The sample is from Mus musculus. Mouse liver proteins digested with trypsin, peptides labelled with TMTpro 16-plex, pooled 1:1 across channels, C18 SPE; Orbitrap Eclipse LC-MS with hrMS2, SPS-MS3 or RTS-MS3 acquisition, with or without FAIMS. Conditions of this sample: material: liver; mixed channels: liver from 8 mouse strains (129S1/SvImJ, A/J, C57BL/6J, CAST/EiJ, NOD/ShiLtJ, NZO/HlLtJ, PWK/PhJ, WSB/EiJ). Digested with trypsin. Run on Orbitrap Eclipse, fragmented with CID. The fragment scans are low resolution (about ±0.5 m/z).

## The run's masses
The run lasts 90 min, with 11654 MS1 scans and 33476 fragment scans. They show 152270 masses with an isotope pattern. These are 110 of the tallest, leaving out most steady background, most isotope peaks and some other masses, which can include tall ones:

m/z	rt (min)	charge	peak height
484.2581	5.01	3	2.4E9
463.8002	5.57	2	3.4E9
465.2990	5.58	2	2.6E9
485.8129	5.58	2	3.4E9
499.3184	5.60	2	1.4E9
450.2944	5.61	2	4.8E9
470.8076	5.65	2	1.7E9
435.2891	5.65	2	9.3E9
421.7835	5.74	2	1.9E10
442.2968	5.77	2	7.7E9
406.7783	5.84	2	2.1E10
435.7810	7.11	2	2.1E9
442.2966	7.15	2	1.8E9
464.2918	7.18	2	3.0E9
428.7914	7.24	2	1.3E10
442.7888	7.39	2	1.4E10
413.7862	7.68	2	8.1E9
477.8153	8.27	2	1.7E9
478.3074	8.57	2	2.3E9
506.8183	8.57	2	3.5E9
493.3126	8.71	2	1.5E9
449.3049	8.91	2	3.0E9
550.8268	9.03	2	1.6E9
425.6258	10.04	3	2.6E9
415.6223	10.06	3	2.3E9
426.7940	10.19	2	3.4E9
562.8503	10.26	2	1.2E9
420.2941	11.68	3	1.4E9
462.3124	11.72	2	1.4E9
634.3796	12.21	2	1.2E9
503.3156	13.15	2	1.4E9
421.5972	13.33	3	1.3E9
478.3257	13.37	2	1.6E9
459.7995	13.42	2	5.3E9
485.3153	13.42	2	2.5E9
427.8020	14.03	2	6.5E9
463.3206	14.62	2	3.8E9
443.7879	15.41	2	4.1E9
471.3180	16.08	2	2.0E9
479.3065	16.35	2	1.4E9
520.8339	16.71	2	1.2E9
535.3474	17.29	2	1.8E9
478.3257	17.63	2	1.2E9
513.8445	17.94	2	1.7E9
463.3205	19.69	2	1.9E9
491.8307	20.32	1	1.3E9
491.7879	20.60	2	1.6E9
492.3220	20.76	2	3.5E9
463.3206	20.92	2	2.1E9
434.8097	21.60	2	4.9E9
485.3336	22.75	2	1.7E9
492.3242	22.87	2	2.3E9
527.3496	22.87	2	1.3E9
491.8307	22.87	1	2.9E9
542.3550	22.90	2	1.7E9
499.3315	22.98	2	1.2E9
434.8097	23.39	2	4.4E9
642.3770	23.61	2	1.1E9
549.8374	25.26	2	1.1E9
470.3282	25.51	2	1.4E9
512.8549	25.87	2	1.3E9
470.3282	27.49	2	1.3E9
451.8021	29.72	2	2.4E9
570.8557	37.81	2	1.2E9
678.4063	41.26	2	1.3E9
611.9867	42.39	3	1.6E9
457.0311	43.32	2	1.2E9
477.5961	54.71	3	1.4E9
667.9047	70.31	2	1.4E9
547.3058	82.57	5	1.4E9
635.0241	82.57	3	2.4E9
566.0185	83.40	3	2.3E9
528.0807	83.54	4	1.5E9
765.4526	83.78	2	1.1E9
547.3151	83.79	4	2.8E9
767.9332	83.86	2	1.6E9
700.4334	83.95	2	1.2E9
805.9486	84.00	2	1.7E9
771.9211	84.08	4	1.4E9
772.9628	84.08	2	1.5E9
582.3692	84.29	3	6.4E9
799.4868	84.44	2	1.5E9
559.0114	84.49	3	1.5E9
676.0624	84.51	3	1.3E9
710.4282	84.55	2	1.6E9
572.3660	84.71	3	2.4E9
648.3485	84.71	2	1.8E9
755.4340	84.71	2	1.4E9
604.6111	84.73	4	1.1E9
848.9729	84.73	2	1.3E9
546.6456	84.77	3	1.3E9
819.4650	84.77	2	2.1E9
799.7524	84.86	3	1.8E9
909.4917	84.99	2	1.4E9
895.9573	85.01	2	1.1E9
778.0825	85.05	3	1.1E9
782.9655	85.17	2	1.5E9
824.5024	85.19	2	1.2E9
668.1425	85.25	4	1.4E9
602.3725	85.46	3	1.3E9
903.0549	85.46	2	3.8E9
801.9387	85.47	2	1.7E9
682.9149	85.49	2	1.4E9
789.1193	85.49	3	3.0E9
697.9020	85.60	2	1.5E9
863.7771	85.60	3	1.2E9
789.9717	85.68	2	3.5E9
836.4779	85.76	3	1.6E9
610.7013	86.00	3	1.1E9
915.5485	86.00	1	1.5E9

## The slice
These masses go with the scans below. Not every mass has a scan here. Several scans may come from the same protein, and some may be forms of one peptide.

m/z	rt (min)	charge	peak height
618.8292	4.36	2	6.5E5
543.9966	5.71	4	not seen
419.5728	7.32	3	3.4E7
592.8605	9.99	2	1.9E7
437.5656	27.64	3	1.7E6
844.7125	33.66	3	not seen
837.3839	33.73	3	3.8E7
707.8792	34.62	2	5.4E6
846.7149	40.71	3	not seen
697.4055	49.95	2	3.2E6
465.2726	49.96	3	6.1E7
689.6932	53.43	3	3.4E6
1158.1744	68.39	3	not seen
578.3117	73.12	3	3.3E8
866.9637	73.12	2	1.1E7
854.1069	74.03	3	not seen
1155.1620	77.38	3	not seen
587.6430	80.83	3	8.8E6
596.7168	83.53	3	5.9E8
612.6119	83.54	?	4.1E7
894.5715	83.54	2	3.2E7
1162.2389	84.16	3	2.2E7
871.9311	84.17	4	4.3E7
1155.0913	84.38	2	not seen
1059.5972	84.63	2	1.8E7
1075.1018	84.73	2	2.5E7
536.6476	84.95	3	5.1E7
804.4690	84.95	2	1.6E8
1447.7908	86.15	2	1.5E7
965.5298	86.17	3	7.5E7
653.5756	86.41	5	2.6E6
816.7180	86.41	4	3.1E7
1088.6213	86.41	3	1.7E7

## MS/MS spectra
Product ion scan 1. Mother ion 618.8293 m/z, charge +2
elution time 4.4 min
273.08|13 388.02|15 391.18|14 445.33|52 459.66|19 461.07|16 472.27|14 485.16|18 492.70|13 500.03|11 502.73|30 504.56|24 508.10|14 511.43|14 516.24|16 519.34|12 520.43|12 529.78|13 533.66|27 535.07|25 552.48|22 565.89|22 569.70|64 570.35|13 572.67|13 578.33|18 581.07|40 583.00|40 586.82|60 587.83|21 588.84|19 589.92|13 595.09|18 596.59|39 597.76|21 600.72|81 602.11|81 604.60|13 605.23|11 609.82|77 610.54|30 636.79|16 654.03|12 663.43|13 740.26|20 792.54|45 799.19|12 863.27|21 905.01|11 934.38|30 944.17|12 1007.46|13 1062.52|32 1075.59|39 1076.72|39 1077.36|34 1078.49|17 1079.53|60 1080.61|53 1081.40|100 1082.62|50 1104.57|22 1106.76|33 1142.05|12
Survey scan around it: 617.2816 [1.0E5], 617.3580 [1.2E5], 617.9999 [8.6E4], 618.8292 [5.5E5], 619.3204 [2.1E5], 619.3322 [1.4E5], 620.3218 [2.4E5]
Peak annotations:
m/z 445.33: y4
m/z 535.07: b2
m/z 663.43: b3
m/z 792.54: b4
m/z 863.27: b5
m/z 934.38: b6
m/z 1062.52: b7
m/z 609.82: precursor-H2O^2
Best match: [TMTpro]-TEQEAAQR (90%)
Protein: Calmodulin-regulated spectrin-associated protein 3 (Camsap3, Q80VC9)

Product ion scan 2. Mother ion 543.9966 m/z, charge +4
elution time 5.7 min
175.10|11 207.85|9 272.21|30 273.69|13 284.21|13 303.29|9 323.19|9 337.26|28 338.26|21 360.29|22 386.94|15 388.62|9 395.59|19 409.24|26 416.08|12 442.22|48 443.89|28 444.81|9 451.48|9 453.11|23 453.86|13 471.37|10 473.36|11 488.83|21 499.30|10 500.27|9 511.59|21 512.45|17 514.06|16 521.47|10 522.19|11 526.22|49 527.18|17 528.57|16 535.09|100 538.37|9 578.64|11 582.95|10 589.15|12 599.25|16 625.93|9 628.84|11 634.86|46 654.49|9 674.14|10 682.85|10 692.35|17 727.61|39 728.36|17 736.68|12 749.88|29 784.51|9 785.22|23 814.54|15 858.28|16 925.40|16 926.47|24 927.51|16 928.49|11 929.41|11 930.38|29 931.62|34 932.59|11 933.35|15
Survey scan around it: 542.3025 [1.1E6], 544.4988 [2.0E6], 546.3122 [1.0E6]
Peak annotations:
m/z 175.10: y1
m/z 272.21: y2
m/z 409.24: y3
m/z 599.25: y9^2
m/z 727.61: y12^2
m/z 442.22: b1
m/z 303.29: b2^2
m/z 360.29: b3^2
m/z 488.83: b6^2
m/z 692.35: b9^2
m/z 749.88: b10^2
m/z 814.54: b11^2
m/z 453.11: y7^2 or b5^2
m/z 634.86: y10^2 or b8^2
Best match: [TMTpro]-HYNGEAYEDDEHHPR (99%)
Protein: DnaJ homolog subfamily A member 1 (Dnaja1, P63037)

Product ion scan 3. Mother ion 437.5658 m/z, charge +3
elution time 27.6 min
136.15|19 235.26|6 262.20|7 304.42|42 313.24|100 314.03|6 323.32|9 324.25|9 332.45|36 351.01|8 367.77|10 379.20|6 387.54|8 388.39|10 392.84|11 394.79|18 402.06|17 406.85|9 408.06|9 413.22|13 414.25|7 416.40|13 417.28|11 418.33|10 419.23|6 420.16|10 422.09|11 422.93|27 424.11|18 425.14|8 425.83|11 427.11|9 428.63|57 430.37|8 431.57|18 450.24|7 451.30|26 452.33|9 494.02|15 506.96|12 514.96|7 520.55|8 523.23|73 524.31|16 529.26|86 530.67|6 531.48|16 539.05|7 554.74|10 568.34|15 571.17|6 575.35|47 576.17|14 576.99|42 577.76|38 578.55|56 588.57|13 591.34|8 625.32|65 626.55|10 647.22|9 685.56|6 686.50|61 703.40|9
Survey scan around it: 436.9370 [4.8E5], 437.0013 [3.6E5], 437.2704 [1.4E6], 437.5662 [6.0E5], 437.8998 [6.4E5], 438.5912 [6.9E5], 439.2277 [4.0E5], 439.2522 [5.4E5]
Peak annotations:
m/z 413.22: y3
m/z 625.32: y5
m/z 313.24: y5^2
m/z 394.79: y6^2
m/z 430.37: y7^2
m/z 523.23: b2
m/z 686.50: b3
m/z 136.15: immonium Y
m/z 524.31: b2 13C
Best match: [TMTpro]-FAYPDTHR (95%)
Protein: Catalase (Cat, P24270)

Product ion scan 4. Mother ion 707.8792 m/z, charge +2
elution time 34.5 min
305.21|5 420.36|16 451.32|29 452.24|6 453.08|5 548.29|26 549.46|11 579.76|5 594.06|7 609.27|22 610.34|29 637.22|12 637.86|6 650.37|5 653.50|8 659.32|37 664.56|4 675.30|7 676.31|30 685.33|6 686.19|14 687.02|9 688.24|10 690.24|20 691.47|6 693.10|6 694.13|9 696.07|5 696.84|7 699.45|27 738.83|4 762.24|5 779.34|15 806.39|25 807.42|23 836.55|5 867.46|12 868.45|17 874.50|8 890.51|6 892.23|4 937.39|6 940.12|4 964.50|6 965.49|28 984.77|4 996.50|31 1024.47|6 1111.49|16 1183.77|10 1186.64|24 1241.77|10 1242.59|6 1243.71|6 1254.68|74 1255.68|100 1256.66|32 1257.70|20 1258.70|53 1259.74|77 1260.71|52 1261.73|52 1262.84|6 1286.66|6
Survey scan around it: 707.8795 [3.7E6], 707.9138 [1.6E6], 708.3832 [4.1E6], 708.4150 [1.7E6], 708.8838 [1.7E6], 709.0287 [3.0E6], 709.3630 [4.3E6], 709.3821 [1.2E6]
Peak annotations: none
Best match: unidentified

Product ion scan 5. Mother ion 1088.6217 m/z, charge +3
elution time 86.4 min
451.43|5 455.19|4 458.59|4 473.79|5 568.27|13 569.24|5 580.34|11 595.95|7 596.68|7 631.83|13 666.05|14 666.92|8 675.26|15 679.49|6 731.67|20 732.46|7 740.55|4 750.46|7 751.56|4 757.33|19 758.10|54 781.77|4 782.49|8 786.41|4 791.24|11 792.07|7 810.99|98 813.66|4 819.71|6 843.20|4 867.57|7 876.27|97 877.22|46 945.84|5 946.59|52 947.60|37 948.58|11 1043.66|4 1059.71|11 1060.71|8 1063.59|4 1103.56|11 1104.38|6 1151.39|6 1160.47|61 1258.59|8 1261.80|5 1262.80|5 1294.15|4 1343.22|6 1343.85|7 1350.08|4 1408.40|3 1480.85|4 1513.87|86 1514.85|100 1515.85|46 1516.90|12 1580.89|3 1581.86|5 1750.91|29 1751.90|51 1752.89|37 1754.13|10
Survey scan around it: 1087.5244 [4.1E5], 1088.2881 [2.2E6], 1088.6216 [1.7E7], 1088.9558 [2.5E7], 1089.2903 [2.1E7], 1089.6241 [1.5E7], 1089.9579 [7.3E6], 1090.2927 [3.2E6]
Peak annotations:
m/z 451.43: y1
m/z 580.34: y2
m/z 679.49: y3
m/z 750.46: y4
m/z 946.59: y6
m/z 473.79: y6^2
m/z 1059.71: y7
m/z 1513.87: y11
m/z 757.33: y11^2
m/z 786.41: b5
m/z 1043.66: b7
m/z 1261.80: b9
m/z 631.83: b9^2
m/z 1580.89: b12
m/z 791.24: b12^2
m/z 1750.91: b14
m/z 876.27: b14^2
m/z 1103.56: b18^2
m/z 1343.85: y22-H2O^2
m/z 751.56: y4 13C
m/z 947.60: y6 13C
m/z 1060.71: y7 13C
m/z 1514.85: y11 13C
Best match: [TMTpro]-AIALLEQFASMTGIPEDIIPVAVEK[TMTpro] (99%)
Protein: Carboxylesterase 1F (Ces1f, Q91WU0)

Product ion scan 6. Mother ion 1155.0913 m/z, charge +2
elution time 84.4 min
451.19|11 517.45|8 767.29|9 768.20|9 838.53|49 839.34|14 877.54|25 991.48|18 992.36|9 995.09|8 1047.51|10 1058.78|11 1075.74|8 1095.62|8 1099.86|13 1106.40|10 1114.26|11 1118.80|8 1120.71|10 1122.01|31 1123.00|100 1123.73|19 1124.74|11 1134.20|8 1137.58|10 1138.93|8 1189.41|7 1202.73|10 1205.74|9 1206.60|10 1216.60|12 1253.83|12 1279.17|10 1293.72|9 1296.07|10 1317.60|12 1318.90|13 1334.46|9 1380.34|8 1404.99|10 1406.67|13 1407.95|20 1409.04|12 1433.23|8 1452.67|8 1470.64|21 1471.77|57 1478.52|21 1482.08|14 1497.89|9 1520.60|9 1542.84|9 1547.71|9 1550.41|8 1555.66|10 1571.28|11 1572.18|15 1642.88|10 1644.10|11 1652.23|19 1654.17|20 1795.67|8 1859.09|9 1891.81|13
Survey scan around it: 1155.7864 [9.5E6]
Peak annotations: none
Best match: unassigned

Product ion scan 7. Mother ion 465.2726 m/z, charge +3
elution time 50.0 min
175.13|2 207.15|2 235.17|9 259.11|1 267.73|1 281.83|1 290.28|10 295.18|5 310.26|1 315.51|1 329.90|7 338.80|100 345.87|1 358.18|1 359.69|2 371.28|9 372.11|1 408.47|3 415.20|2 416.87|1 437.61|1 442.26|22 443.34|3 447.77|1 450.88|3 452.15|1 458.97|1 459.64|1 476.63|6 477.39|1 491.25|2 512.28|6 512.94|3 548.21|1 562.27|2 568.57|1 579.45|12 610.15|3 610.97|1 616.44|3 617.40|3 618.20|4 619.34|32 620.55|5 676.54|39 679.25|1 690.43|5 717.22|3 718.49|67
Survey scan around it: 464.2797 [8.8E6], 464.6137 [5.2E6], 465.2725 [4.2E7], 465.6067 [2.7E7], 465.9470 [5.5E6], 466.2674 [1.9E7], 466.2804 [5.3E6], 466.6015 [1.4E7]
Peak annotations:
m/z 371.28: y3
m/z 442.26: y4
m/z 579.45: y5
m/z 290.28: y5^2
m/z 676.54: y6
m/z 338.80: y6^2
m/z 562.27: b2
m/z 619.34: b3
m/z 718.49: b4
m/z 512.28: b7^2
m/z 690.43: a4
m/z 372.11: y3 13C
m/z 443.34: y4 13C
Best match: [TMTpro]-WAGVPHAPVR (99%)
Protein: Urocanate hydratase (Uroc1, Q8VC12)

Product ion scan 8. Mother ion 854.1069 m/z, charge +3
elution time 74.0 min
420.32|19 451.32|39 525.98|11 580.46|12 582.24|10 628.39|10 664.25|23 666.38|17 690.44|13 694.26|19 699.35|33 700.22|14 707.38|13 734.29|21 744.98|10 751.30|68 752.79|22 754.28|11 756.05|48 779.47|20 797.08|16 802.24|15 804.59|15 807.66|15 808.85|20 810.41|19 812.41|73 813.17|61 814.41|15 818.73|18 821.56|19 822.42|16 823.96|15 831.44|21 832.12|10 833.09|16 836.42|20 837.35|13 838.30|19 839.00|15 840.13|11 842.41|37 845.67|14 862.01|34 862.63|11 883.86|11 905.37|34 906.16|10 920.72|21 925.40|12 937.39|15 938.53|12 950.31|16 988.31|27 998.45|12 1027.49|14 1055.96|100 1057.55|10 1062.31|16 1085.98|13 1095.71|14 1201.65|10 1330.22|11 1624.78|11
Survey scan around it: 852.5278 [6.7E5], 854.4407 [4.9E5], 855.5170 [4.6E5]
Peak annotations:
m/z 451.32: y1
m/z 580.46: y2
m/z 694.26: y3
m/z 751.30: y4
m/z 838.30: y5
m/z 937.39: y6
m/z 525.98: y7^2
m/z 420.32: b1
m/z 664.25: b10^2
m/z 699.35: b11^2
m/z 756.05: b12^2
m/z 812.41: b13^2
m/z 862.01: b14^2
m/z 1055.96: b18^2
m/z 734.29: y4-NH3
m/z 690.44: b11-H2O^2
m/z 905.37: b6 or b15^2
Best match: [TMTpro]-DGTDDPSYNGALIVSGNEK[TMTpro] (99%)
Protein: ABC-type organic anion transporter ABCA8B (Abca8b, Q8K440)

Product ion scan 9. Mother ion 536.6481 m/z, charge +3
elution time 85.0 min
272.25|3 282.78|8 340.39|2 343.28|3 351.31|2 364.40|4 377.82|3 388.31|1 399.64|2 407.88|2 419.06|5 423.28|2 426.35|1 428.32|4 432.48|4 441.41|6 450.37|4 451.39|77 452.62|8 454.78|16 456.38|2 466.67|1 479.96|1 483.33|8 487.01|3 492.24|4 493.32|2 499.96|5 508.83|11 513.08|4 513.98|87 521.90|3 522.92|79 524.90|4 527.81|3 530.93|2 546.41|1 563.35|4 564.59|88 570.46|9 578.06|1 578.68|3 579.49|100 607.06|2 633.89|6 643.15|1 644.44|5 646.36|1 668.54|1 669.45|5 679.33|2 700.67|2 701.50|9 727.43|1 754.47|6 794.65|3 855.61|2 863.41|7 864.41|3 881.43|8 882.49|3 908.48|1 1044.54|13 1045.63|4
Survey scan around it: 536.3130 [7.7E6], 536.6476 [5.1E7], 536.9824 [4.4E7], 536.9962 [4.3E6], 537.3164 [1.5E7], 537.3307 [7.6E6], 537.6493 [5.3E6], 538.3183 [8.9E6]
Peak annotations:
m/z 451.39: y1
m/z 564.59: y2
m/z 282.78: y2^2
m/z 364.40: y3^2
m/z 407.88: y4^2
m/z 521.90: y6^2
m/z 679.33: b3
m/z 881.43: b5
m/z 441.41: b5^2
m/z 1044.54: b6
m/z 522.92: b6^2
m/z 579.49: b7^2
m/z 513.98: b6-H2O^2
m/z 570.46: b7-H2O^2
m/z 882.49: b5 13C
m/z 1045.63: b6 13C
Best match: [TMTpro]-NFLDSYIK[TMTpro] (99%)
Protein: Retinol dehydrogenase 7 (Rdh7, O88451)

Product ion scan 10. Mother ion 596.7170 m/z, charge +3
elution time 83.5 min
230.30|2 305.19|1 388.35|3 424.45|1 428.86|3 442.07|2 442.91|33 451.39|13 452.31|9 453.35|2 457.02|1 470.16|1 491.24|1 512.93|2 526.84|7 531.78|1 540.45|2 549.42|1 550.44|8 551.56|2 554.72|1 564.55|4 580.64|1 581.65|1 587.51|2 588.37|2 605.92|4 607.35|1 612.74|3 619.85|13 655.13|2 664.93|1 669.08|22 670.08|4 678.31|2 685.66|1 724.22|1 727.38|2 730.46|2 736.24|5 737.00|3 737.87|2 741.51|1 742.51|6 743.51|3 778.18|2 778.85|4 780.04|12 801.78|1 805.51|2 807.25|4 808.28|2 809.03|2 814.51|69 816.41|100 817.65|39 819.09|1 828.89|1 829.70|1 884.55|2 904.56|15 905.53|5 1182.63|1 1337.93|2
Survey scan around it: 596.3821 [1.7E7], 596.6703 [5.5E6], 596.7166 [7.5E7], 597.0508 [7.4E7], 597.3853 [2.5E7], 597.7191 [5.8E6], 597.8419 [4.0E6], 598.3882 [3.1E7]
Peak annotations:
m/z 451.39: y1
m/z 550.44: y2
m/z 736.24: y3
m/z 904.56: y5
m/z 669.08: y6^2
m/z 442.91: b2^2
m/z 526.84: b4^2
m/z 619.85: b5^2
m/z 551.56: y2 13C
m/z 905.53: y5 13C
Best match: [TMTpro]-FK[TMTpro]PAWVK[TMTpro] (99%)
Protein: Carboxylesterase 3A (Ces3a, Q63880) (or a close relative)

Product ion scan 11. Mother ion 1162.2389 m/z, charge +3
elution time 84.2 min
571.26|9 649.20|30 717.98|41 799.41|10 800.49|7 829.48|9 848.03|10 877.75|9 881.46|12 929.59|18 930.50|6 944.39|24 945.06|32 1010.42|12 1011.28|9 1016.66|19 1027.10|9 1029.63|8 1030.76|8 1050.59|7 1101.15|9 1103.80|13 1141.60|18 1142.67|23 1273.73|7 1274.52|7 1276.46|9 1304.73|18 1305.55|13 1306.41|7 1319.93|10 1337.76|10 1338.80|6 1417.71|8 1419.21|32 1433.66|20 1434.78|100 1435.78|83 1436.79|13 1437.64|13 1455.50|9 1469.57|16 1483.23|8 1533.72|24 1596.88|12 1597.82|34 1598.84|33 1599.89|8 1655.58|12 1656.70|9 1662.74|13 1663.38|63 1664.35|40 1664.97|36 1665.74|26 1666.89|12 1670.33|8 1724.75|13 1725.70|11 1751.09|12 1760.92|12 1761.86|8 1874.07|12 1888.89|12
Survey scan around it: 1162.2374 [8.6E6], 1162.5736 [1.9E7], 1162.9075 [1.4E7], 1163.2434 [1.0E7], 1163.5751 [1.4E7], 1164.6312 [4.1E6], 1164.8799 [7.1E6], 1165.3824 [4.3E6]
Peak annotations:
m/z 929.59: y5
m/z 1016.66: y6
m/z 1337.76: y9
m/z 1434.78: y10
m/z 717.98: y10^2
m/z 1597.82: y11
m/z 1760.92: y12
m/z 881.46: y12^2
m/z 1888.89: y13
m/z 945.06: y13^2
m/z 1319.93: y18^2
m/z 1533.72: y23^2
m/z 649.20: b4
m/z 1010.42: b7
m/z 1141.60: b8
m/z 571.26: b8^2
m/z 1304.73: b9
m/z 1433.66: b10
m/z 1724.75: b12
m/z 944.39: b13^2
m/z 1469.57: b22^2
m/z 1417.71: y10-NH3
m/z 829.48: b6-H2O
m/z 930.50: y5 13C
m/z 1011.28: b7 13C
m/z 1305.55: b9 13C
m/z 1338.80: y9 13C
m/z 1435.78: y10 13C
m/z 1598.84: y11 13C
m/z 1725.70: b12 13C
m/z 1761.86: y12 13C
Best match: [TMTpro]-DTGAPTYMYEYQYYPSFSSPQRPK[TMTpro] (99%)
Protein: Carboxylesterase 1F (Ces1f, Q91WU0)

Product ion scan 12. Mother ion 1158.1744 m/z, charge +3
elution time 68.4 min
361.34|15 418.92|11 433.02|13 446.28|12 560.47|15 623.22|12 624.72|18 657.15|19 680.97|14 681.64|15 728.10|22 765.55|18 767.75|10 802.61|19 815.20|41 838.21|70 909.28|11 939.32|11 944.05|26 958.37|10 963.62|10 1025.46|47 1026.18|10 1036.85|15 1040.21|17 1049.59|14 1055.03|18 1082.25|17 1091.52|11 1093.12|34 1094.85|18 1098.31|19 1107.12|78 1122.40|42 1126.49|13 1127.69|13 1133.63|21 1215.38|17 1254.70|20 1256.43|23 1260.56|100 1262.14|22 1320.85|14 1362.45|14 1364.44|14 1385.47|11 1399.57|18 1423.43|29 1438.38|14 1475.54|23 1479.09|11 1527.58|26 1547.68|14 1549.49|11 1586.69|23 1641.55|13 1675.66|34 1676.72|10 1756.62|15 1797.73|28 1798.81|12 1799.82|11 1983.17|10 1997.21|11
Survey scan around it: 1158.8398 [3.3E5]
Peak annotations:
m/z 657.15: y5
m/z 728.10: y6
m/z 815.20: y7
m/z 1049.59: y9
m/z 1260.56: y11
m/z 1423.43: y12
m/z 1586.69: y13
m/z 1797.73: y15
m/z 963.62: y17^2
m/z 1527.58: y27^2
m/z 624.72: b8^2
m/z 1362.45: b9
m/z 681.64: b9^2
m/z 1547.68: b11
m/z 1675.66: b13
m/z 838.21: b13^2
m/z 944.05: b15^2
m/z 1025.46: b16^2
m/z 1107.12: b17^2
m/z 1256.43: b20^2
m/z 1399.57: b23-H2O^2
m/z 1676.72: b13 13C
m/z 1798.81: y15 13C
Best match: [TMTpro]-DGPMC[Carbamidomethyl]MHDNQGGAPNYYPNSFSAPEQQR (99%)
Protein: Catalase (Cat, P24270)

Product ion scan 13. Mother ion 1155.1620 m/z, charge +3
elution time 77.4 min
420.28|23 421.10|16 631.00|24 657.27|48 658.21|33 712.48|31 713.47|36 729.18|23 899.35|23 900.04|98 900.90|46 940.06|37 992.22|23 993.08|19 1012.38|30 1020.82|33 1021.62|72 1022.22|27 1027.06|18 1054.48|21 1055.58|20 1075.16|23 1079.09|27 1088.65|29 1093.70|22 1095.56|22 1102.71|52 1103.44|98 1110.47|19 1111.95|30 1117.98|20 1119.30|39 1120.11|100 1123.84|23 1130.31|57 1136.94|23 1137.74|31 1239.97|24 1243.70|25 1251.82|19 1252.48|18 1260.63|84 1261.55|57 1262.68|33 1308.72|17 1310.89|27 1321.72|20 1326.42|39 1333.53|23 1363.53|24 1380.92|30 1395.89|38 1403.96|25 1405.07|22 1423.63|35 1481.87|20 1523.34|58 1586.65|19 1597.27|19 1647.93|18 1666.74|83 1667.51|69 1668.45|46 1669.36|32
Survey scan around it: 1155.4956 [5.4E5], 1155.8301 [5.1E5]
Peak annotations:
m/z 657.27: y5
m/z 1260.63: y11
m/z 631.00: y11^2
m/z 1423.63: y12
m/z 712.48: y12^2
m/z 1586.65: y13
m/z 899.35: y15^2
m/z 992.22: y18^2
m/z 420.28: b1
m/z 1666.74: b13
m/z 1020.82: b16^2
m/z 1102.71: b17^2
m/z 1251.82: b20^2
m/z 1403.96: b23^2
m/z 1093.70: b17-H2O^2
m/z 1012.38: b16-NH3^2 or b16-H2O^2
m/z 1261.55: y11 13C
Best match: [TMTpro]-DGPMC[Trioxidation]MHDNQGGAPNYYPNSFSAPEQQR (30%)
Protein: Catalase (Cat, P24270), if the peptide is right

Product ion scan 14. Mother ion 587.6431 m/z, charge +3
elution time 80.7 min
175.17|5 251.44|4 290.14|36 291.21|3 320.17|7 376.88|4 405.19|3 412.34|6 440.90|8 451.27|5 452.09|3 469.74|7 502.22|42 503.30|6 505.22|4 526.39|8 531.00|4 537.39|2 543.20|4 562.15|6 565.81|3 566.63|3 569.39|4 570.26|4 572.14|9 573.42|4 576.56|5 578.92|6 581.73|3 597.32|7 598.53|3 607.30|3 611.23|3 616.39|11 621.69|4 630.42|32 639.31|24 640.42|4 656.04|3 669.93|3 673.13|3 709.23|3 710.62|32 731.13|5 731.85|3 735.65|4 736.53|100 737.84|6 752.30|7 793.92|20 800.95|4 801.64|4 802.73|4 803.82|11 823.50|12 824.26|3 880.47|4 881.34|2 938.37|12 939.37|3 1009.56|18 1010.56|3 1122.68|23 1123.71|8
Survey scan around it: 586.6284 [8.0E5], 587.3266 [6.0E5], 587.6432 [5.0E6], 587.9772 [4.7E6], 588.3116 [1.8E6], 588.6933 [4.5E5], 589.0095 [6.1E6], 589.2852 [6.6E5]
Peak annotations:
m/z 175.17: y1
m/z 290.14: y2
m/z 405.19: y3
m/z 502.22: y4
m/z 639.31: y5
m/z 320.17: y5^2
m/z 752.30: y6
m/z 376.88: y6^2
m/z 938.37: y8
m/z 469.74: y8^2
m/z 526.39: y9^2
m/z 597.32: b2
m/z 823.50: b4
m/z 880.47: b5
m/z 1009.56: b6
m/z 1122.68: b7
m/z 630.42: b8^2
m/z 736.53: b10^2
m/z 793.92: b11^2
m/z 569.39: a2
m/z 440.90: b5^2 or y7^2
m/z 503.30: y4 13C
m/z 640.42: y5 13C
m/z 939.37: y8 13C
m/z 1010.56: b6 13C
m/z 1123.71: b7 13C
Best match: [TMTpro]-T[Formyl]YIIGELHPDDR (85%)
Protein: Cytochrome b5 (Cyb5a, P56395)

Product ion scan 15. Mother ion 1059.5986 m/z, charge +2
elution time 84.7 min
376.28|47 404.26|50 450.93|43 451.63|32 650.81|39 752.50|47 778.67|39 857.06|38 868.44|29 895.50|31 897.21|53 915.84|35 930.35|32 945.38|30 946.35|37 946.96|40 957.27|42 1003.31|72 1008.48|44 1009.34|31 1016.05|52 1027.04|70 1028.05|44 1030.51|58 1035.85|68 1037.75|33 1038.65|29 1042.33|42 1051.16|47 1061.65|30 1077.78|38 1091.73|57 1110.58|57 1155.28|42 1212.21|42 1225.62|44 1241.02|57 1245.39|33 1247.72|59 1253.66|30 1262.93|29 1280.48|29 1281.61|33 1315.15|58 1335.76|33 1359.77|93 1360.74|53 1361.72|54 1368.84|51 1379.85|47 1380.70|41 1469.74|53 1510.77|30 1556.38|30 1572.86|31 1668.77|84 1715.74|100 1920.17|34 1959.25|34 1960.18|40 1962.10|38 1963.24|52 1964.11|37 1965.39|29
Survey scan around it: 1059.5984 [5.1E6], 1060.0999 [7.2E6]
Peak annotations:
m/z 778.67: y5
m/z 1110.58: y9
m/z 1280.48: y11
m/z 404.26: b1
m/z 895.50: b6
m/z 1008.48: b7
m/z 1253.66: b10
m/z 376.28: a1
m/z 1009.34: b7 13C
Best match: [TMTpro]-VFVTSGLGGMSGAQAK[TMTpro] (99%)
Protein: Urocanate hydratase (Uroc1, Q8VC12)

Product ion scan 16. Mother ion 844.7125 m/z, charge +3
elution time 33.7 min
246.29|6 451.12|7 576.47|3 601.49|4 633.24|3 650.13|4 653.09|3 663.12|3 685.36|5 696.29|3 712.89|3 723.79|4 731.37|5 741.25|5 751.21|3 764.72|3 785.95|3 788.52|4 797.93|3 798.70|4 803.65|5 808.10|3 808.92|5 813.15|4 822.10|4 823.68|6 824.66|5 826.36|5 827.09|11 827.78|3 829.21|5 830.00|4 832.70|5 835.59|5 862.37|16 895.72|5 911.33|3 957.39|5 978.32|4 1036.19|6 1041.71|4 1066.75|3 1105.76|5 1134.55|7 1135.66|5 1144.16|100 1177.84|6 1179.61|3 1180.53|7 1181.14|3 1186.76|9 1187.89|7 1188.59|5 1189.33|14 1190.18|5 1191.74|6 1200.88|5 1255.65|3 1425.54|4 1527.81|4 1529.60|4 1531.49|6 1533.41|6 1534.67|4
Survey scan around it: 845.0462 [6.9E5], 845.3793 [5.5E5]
Peak annotations:
m/z 246.29: y2
m/z 957.39: y9
m/z 1255.65: y11
m/z 685.36: y12^2
m/z 633.24: b3
m/z 862.37: b6
m/z 712.89: b11^2
m/z 788.52: b12^2
m/z 1144.16: b19^2
m/z 1179.61: b20^2
m/z 827.09: y15-H2O^2
Best match: [TMTpro]-EQAGGDATENFEDVGHSTDAR, carrying a sodium ion in place of a proton (+21.982 Da) at an undetermined site (40%)
Protein: Cytochrome b5 (Cyb5a, P56395), if the peptide is right

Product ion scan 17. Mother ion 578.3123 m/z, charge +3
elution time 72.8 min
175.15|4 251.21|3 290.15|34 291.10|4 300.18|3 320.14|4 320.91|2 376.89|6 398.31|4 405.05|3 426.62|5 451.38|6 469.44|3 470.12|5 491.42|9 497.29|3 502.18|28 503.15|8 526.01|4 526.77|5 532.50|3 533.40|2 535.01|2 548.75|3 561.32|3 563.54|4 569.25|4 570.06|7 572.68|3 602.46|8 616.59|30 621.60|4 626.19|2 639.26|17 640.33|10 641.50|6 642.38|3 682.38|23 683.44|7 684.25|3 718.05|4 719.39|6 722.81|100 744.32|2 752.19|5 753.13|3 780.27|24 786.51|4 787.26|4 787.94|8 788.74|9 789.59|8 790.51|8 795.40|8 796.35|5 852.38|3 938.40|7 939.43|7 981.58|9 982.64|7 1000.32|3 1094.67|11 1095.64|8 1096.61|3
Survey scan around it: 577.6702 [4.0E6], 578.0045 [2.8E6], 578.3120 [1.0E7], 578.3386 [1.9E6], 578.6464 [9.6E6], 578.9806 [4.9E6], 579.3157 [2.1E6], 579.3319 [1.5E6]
Relative to scan 14, the neutral mass is about 27.99 Da lighter. The peaks in common include scan 14's y1, y2, y4, y5, y5^2, y6^2 and y8. Shifted by that mass, divided by the ion's charge: scan 14's b2 to 569.25, b4 to 795.40, b6 to 981.58, b7 to 1094.67, b8^2 to 616.59.
Peak annotations:
m/z 175.15: y1
m/z 290.15: y2
m/z 502.18: y4
m/z 639.26: y5
m/z 320.14: y5^2
m/z 376.89: y6^2
m/z 938.40: y8
m/z 569.25: b2
m/z 682.38: b3
m/z 795.40: b4
m/z 981.58: b6
m/z 491.42: b6^2
m/z 1094.67: b7
m/z 616.59: b8^2
m/z 722.81: b10^2
m/z 780.27: b11^2
m/z 503.15: y4 13C
m/z 683.44: b3 13C
m/z 796.35: b4 13C
m/z 1095.64: b7 13C
Best match: [TMTpro]-TYIIGELHPDDR (99%)
Protein: Cytochrome b5 (Cyb5a, P56395)

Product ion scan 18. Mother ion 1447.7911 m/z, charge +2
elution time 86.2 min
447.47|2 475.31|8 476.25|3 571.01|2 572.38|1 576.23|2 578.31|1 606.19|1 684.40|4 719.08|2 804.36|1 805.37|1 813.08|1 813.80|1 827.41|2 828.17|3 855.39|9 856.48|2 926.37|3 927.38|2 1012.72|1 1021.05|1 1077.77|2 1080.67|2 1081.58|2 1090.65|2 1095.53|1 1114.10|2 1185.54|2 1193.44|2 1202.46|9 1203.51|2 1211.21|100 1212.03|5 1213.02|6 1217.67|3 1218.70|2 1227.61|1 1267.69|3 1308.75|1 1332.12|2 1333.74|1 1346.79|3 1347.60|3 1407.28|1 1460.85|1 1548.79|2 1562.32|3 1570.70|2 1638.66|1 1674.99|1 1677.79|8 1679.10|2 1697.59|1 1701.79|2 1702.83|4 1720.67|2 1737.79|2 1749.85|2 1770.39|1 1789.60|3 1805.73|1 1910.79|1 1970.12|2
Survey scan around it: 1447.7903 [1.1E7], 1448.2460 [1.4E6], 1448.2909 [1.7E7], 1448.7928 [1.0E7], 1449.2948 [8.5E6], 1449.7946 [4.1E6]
Peak annotations:
m/z 571.01: y5
m/z 684.40: y6
m/z 926.37: y8
m/z 1217.67: y10
m/z 1346.79: y11
m/z 1701.79: y14
m/z 475.31: b2
m/z 855.39: b5
m/z 1193.44: b8
m/z 1677.79: b12
m/z 1570.70: y13-NH3
m/z 1202.46: y20-NH3^2
m/z 476.25: b2 13C
m/z 856.48: b5 13C
m/z 927.38: y8 13C
m/z 1218.70: y10 13C
m/z 1347.60: y11 13C
Best match: [TMTpro]-GLPPWPQLNQLEQYLEIGLEPR (99%)
Protein: Carboxylesterase 3A (Ces3a, Q63880)

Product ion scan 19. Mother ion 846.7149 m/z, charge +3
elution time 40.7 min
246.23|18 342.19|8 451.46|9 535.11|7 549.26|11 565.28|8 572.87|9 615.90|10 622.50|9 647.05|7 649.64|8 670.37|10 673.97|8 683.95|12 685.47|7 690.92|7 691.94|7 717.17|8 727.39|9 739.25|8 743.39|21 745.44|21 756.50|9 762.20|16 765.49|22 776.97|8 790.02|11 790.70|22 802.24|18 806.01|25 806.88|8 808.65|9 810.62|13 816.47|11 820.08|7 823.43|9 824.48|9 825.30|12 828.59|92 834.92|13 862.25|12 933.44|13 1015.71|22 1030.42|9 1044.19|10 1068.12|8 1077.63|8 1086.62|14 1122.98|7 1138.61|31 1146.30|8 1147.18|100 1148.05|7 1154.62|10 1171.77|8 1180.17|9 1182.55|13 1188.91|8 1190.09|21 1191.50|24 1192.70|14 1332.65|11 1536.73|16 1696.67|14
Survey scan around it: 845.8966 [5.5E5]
Peak annotations:
m/z 246.23: y2
m/z 549.26: y5
m/z 743.39: y7
m/z 1086.62: y10
m/z 739.25: y13^2
m/z 862.25: b6
m/z 933.44: b7
m/z 1191.50: b9
m/z 1696.67: b13
m/z 1147.18: b19^2
m/z 1182.55: b20^2
m/z 825.30: y8-NH3
Best match: [TMTpro]-EQAGGDAT[Formyl]ENFEDVGHSTDAR (90%)
Protein: Cytochrome b5 (Cyb5a, P56395)

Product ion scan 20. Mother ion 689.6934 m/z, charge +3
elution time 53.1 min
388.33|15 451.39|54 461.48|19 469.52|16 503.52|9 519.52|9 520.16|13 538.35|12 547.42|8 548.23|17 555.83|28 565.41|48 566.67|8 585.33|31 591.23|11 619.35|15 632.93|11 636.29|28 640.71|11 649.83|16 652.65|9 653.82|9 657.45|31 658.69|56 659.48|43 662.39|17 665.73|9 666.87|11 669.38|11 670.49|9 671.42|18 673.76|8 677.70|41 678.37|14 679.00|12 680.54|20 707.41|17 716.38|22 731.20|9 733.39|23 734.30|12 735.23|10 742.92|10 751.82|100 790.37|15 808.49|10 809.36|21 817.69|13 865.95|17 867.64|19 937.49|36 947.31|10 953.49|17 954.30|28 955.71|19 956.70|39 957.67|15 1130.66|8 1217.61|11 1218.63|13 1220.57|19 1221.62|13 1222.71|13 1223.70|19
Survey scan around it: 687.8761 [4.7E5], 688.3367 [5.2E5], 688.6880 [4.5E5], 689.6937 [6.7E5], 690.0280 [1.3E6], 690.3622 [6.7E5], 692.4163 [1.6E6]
Peak annotations:
m/z 451.39: y1
m/z 565.41: y2
m/z 636.29: y3
m/z 1130.66: y7
m/z 662.39: b4
m/z 733.39: b5
m/z 790.37: b6
m/z 937.49: b7
m/z 469.52: b7^2
m/z 658.69: b10^2
m/z 751.82: b12^2
m/z 809.36: b13^2
m/z 619.35: y3-NH3
m/z 649.83: b10-H2O^2
m/z 716.38: b11^2 or b5-NH3
m/z 734.30: b5 13C
Best match: [TMTpro]-TGQAAGFS[Formyl]YTDANK[TMTpro] (50%) / [TMTpro]-TGQAAGFSYT[Formyl]DANK[TMTpro] (40%)
Too few site-determining ions to place the modification firmly.
Protein: Cytochrome c, somatic (Cycs, P62897)

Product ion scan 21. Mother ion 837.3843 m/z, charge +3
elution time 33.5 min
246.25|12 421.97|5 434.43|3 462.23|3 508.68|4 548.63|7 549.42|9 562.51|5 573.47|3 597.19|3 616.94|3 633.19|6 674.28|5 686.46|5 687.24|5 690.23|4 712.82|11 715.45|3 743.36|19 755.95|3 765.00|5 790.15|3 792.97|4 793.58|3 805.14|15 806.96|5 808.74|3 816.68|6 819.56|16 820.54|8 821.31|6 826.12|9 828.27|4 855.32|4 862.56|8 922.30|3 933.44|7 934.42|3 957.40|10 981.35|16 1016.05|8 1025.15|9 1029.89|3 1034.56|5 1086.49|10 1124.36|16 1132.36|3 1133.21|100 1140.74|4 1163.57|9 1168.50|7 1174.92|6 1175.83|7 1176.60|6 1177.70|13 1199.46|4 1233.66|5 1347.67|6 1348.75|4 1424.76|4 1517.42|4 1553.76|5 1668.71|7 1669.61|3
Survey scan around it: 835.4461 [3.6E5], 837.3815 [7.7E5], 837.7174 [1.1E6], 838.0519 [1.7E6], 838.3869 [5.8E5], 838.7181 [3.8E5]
Against scan 19, this peptide measures about 27.99 Da lighter. Recurring here: scan 19's b6, b7, y2, y5, y7 and y10. Shifted by that mass, divided by the ion's charge: scan 19's b9 to 1163.57, b13 to 1668.71, b19^2 to 1133.21, b20^2 to 1168.50.
Peak annotations:
m/z 246.25: y2
m/z 462.23: y4
m/z 549.42: y5
m/z 686.46: y6
m/z 743.36: y7
m/z 957.40: y9
m/z 1086.49: y10
m/z 1233.66: y11
m/z 1347.67: y12
m/z 674.28: y12^2
m/z 862.56: b6
m/z 933.44: b7
m/z 1034.56: b8
m/z 1163.57: b9
m/z 1424.76: b11
m/z 712.82: b11^2
m/z 1553.76: b12
m/z 1668.71: b13
m/z 981.35: b16^2
m/z 1025.15: b17^2
m/z 1133.21: b19^2
m/z 1168.50: b20^2
m/z 826.12: b13-H2O^2
m/z 1016.05: b17-H2O^2
m/z 1124.36: b19-H2O^2 or b19-NH3^2
m/z 934.42: b7 13C
m/z 1348.75: y12 13C
m/z 1669.61: b13 13C
Best match: [TMTpro]-EQAGGDATENFEDVGHSTDAR (99%)
Protein: Cytochrome b5 (Cyb5a, P56395)

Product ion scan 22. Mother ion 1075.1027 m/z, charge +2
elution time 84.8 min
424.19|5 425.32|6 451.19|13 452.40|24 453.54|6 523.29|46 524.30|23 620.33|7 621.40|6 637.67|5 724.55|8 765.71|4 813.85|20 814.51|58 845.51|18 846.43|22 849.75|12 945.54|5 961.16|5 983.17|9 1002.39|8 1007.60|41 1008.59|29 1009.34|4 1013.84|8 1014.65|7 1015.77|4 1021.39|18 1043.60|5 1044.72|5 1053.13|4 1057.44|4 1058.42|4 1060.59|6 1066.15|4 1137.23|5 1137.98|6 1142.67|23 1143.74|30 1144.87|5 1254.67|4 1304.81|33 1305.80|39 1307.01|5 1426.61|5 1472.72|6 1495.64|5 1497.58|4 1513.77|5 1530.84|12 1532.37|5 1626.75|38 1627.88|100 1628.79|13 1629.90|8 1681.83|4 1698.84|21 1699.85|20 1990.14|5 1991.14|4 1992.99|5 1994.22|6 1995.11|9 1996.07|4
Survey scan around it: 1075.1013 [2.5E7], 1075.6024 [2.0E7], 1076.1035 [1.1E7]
Peak annotations:
m/z 451.19: y1
m/z 637.67: y3
m/z 724.55: y4
m/z 1007.60: y6
m/z 1304.81: y9
m/z 765.71: y11^2
m/z 1626.75: y12
m/z 813.85: y12^2
m/z 849.75: y13^2
m/z 452.40: b1
m/z 523.29: b2
m/z 845.51: b5
m/z 1013.84: b7
m/z 1142.67: b8
m/z 1698.84: b13
m/z 1495.64: b11-NH3
m/z 1681.83: b13-NH3
m/z 424.19: a1
m/z 1066.15: precursor-H2O^2
m/z 453.54: b1 13C
m/z 1008.59: y6 13C
m/z 1699.85: b13 13C
Best match: [TMTpro]-FAPPQPAEPWSSVK[TMTpro] (99%)
Protein: Carboxylesterase 1F (Ces1f, Q91WU0) (or a close relative)

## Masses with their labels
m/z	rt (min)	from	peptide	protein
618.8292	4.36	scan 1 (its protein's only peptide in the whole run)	[TMTpro]-TEQEAAQR	Camsap3 (rests on one peptide)
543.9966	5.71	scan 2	[TMTpro]-HYNGEAYEDDEHHPR	Dnaja1
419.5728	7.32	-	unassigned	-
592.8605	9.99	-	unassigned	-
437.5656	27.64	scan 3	[TMTpro]-FAYPDTHR	Cat
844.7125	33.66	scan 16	[TMTpro]-EQAGGDATENFEDVGHSTDAR and a sodium ion in place of a proton (+21.982 Da), position not fixed by the fragments (only a guess)	Cyb5a, if the peptide is right
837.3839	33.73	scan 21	[TMTpro]-EQAGGDATENFEDVGHSTDAR	Cyb5a
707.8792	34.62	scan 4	unassigned	-
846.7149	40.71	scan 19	[TMTpro]-EQAGGDAT[Formyl]ENFEDVGHSTDAR	Cyb5a
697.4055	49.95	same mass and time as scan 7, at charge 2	[TMTpro]-WAGVPHAPVR	Uroc1
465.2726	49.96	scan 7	[TMTpro]-WAGVPHAPVR	Uroc1
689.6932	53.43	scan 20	[TMTpro]-TGQAAGFS[Formyl]YTDANK[TMTpro] (site uncertain)	Cycs
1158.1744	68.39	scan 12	[TMTpro]-DGPMC[Carbamidomethyl]MHDNQGGAPNYYPNSFSAPEQQR	Cat
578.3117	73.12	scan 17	[TMTpro]-TYIIGELHPDDR	Cyb5a
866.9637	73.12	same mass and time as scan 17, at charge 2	[TMTpro]-TYIIGELHPDDR	Cyb5a
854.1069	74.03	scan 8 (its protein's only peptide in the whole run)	[TMTpro]-DGTDDPSYNGALIVSGNEK[TMTpro]	Abca8b (rests on one peptide)
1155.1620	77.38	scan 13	[TMTpro]-DGPMC[Trioxidation]MHDNQGGAPNYYPNSFSAPEQQR (only a guess)	Cat, if the peptide is right
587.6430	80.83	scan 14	[TMTpro]-T[Formyl]YIIGELHPDDR	Cyb5a
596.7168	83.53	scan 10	[TMTpro]-FK[TMTpro]PAWVK[TMTpro]	Ces3a (or a close relative)
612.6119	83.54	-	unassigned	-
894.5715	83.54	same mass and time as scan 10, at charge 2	[TMTpro]-FK[TMTpro]PAWVK[TMTpro]	Ces3a (or a close relative)
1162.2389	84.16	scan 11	[TMTpro]-DTGAPTYMYEYQYYPSFSSPQRPK[TMTpro]	Ces1f
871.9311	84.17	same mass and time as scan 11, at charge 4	[TMTpro]-DTGAPTYMYEYQYYPSFSSPQRPK[TMTpro]	Ces1f
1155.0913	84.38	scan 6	unassigned	-
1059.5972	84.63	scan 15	[TMTpro]-VFVTSGLGGMSGAQAK[TMTpro]	Uroc1
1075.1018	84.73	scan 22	[TMTpro]-FAPPQPAEPWSSVK[TMTpro]	Ces1f (or a close relative)
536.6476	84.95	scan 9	[TMTpro]-NFLDSYIK[TMTpro]	Rdh7
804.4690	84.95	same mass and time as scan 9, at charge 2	[TMTpro]-NFLDSYIK[TMTpro]	Rdh7
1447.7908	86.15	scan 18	[TMTpro]-GLPPWPQLNQLEQYLEIGLEPR	Ces3a
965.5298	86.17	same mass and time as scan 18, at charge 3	[TMTpro]-GLPPWPQLNQLEQYLEIGLEPR	Ces3a
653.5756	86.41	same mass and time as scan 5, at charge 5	[TMTpro]-AIALLEQFASMTGIPEDIIPVAVEK[TMTpro]	Ces1f
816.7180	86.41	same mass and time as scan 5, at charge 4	[TMTpro]-AIALLEQFASMTGIPEDIIPVAVEK[TMTpro]	Ces1f
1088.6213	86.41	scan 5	[TMTpro]-AIALLEQFASMTGIPEDIIPVAVEK[TMTpro]	Ces1f

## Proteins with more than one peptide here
- Scans 3 and 12: 2 peptides of Catalase (Cat, P24270). These scans cover residues 356-363 and 389-416 of its 527 residues. Scan 13 may belong here too.
- Scans 5, 11 and 22: 3 peptides of Carboxylesterase 1F (Ces1f, Q91WU0). These scans cover residues 65-78, 376-400 and 437-460 of its 561 residues. 1 of the peptides could also come from a close relative.
- Scans 7 and 15: 2 peptides of Urocanate hydratase (Uroc1, Q8VC12). These scans cover residues 23-32 and 243-258 of its 676 residues.
- Scans 10 and 18: 2 peptides of Carboxylesterase 3A (Ces3a, Q63880). These scans cover residues 451-457 and 513-534 of its 571 residues. 1 of the peptides could also come from a close relative.
- Scans 14, 17, 19 and 21: 2 peptides of Cytochrome b5 (Cyb5a, P56395). These scans cover residues 53-73 and 78-89 of its 134 residues. Scan 16 may belong here too.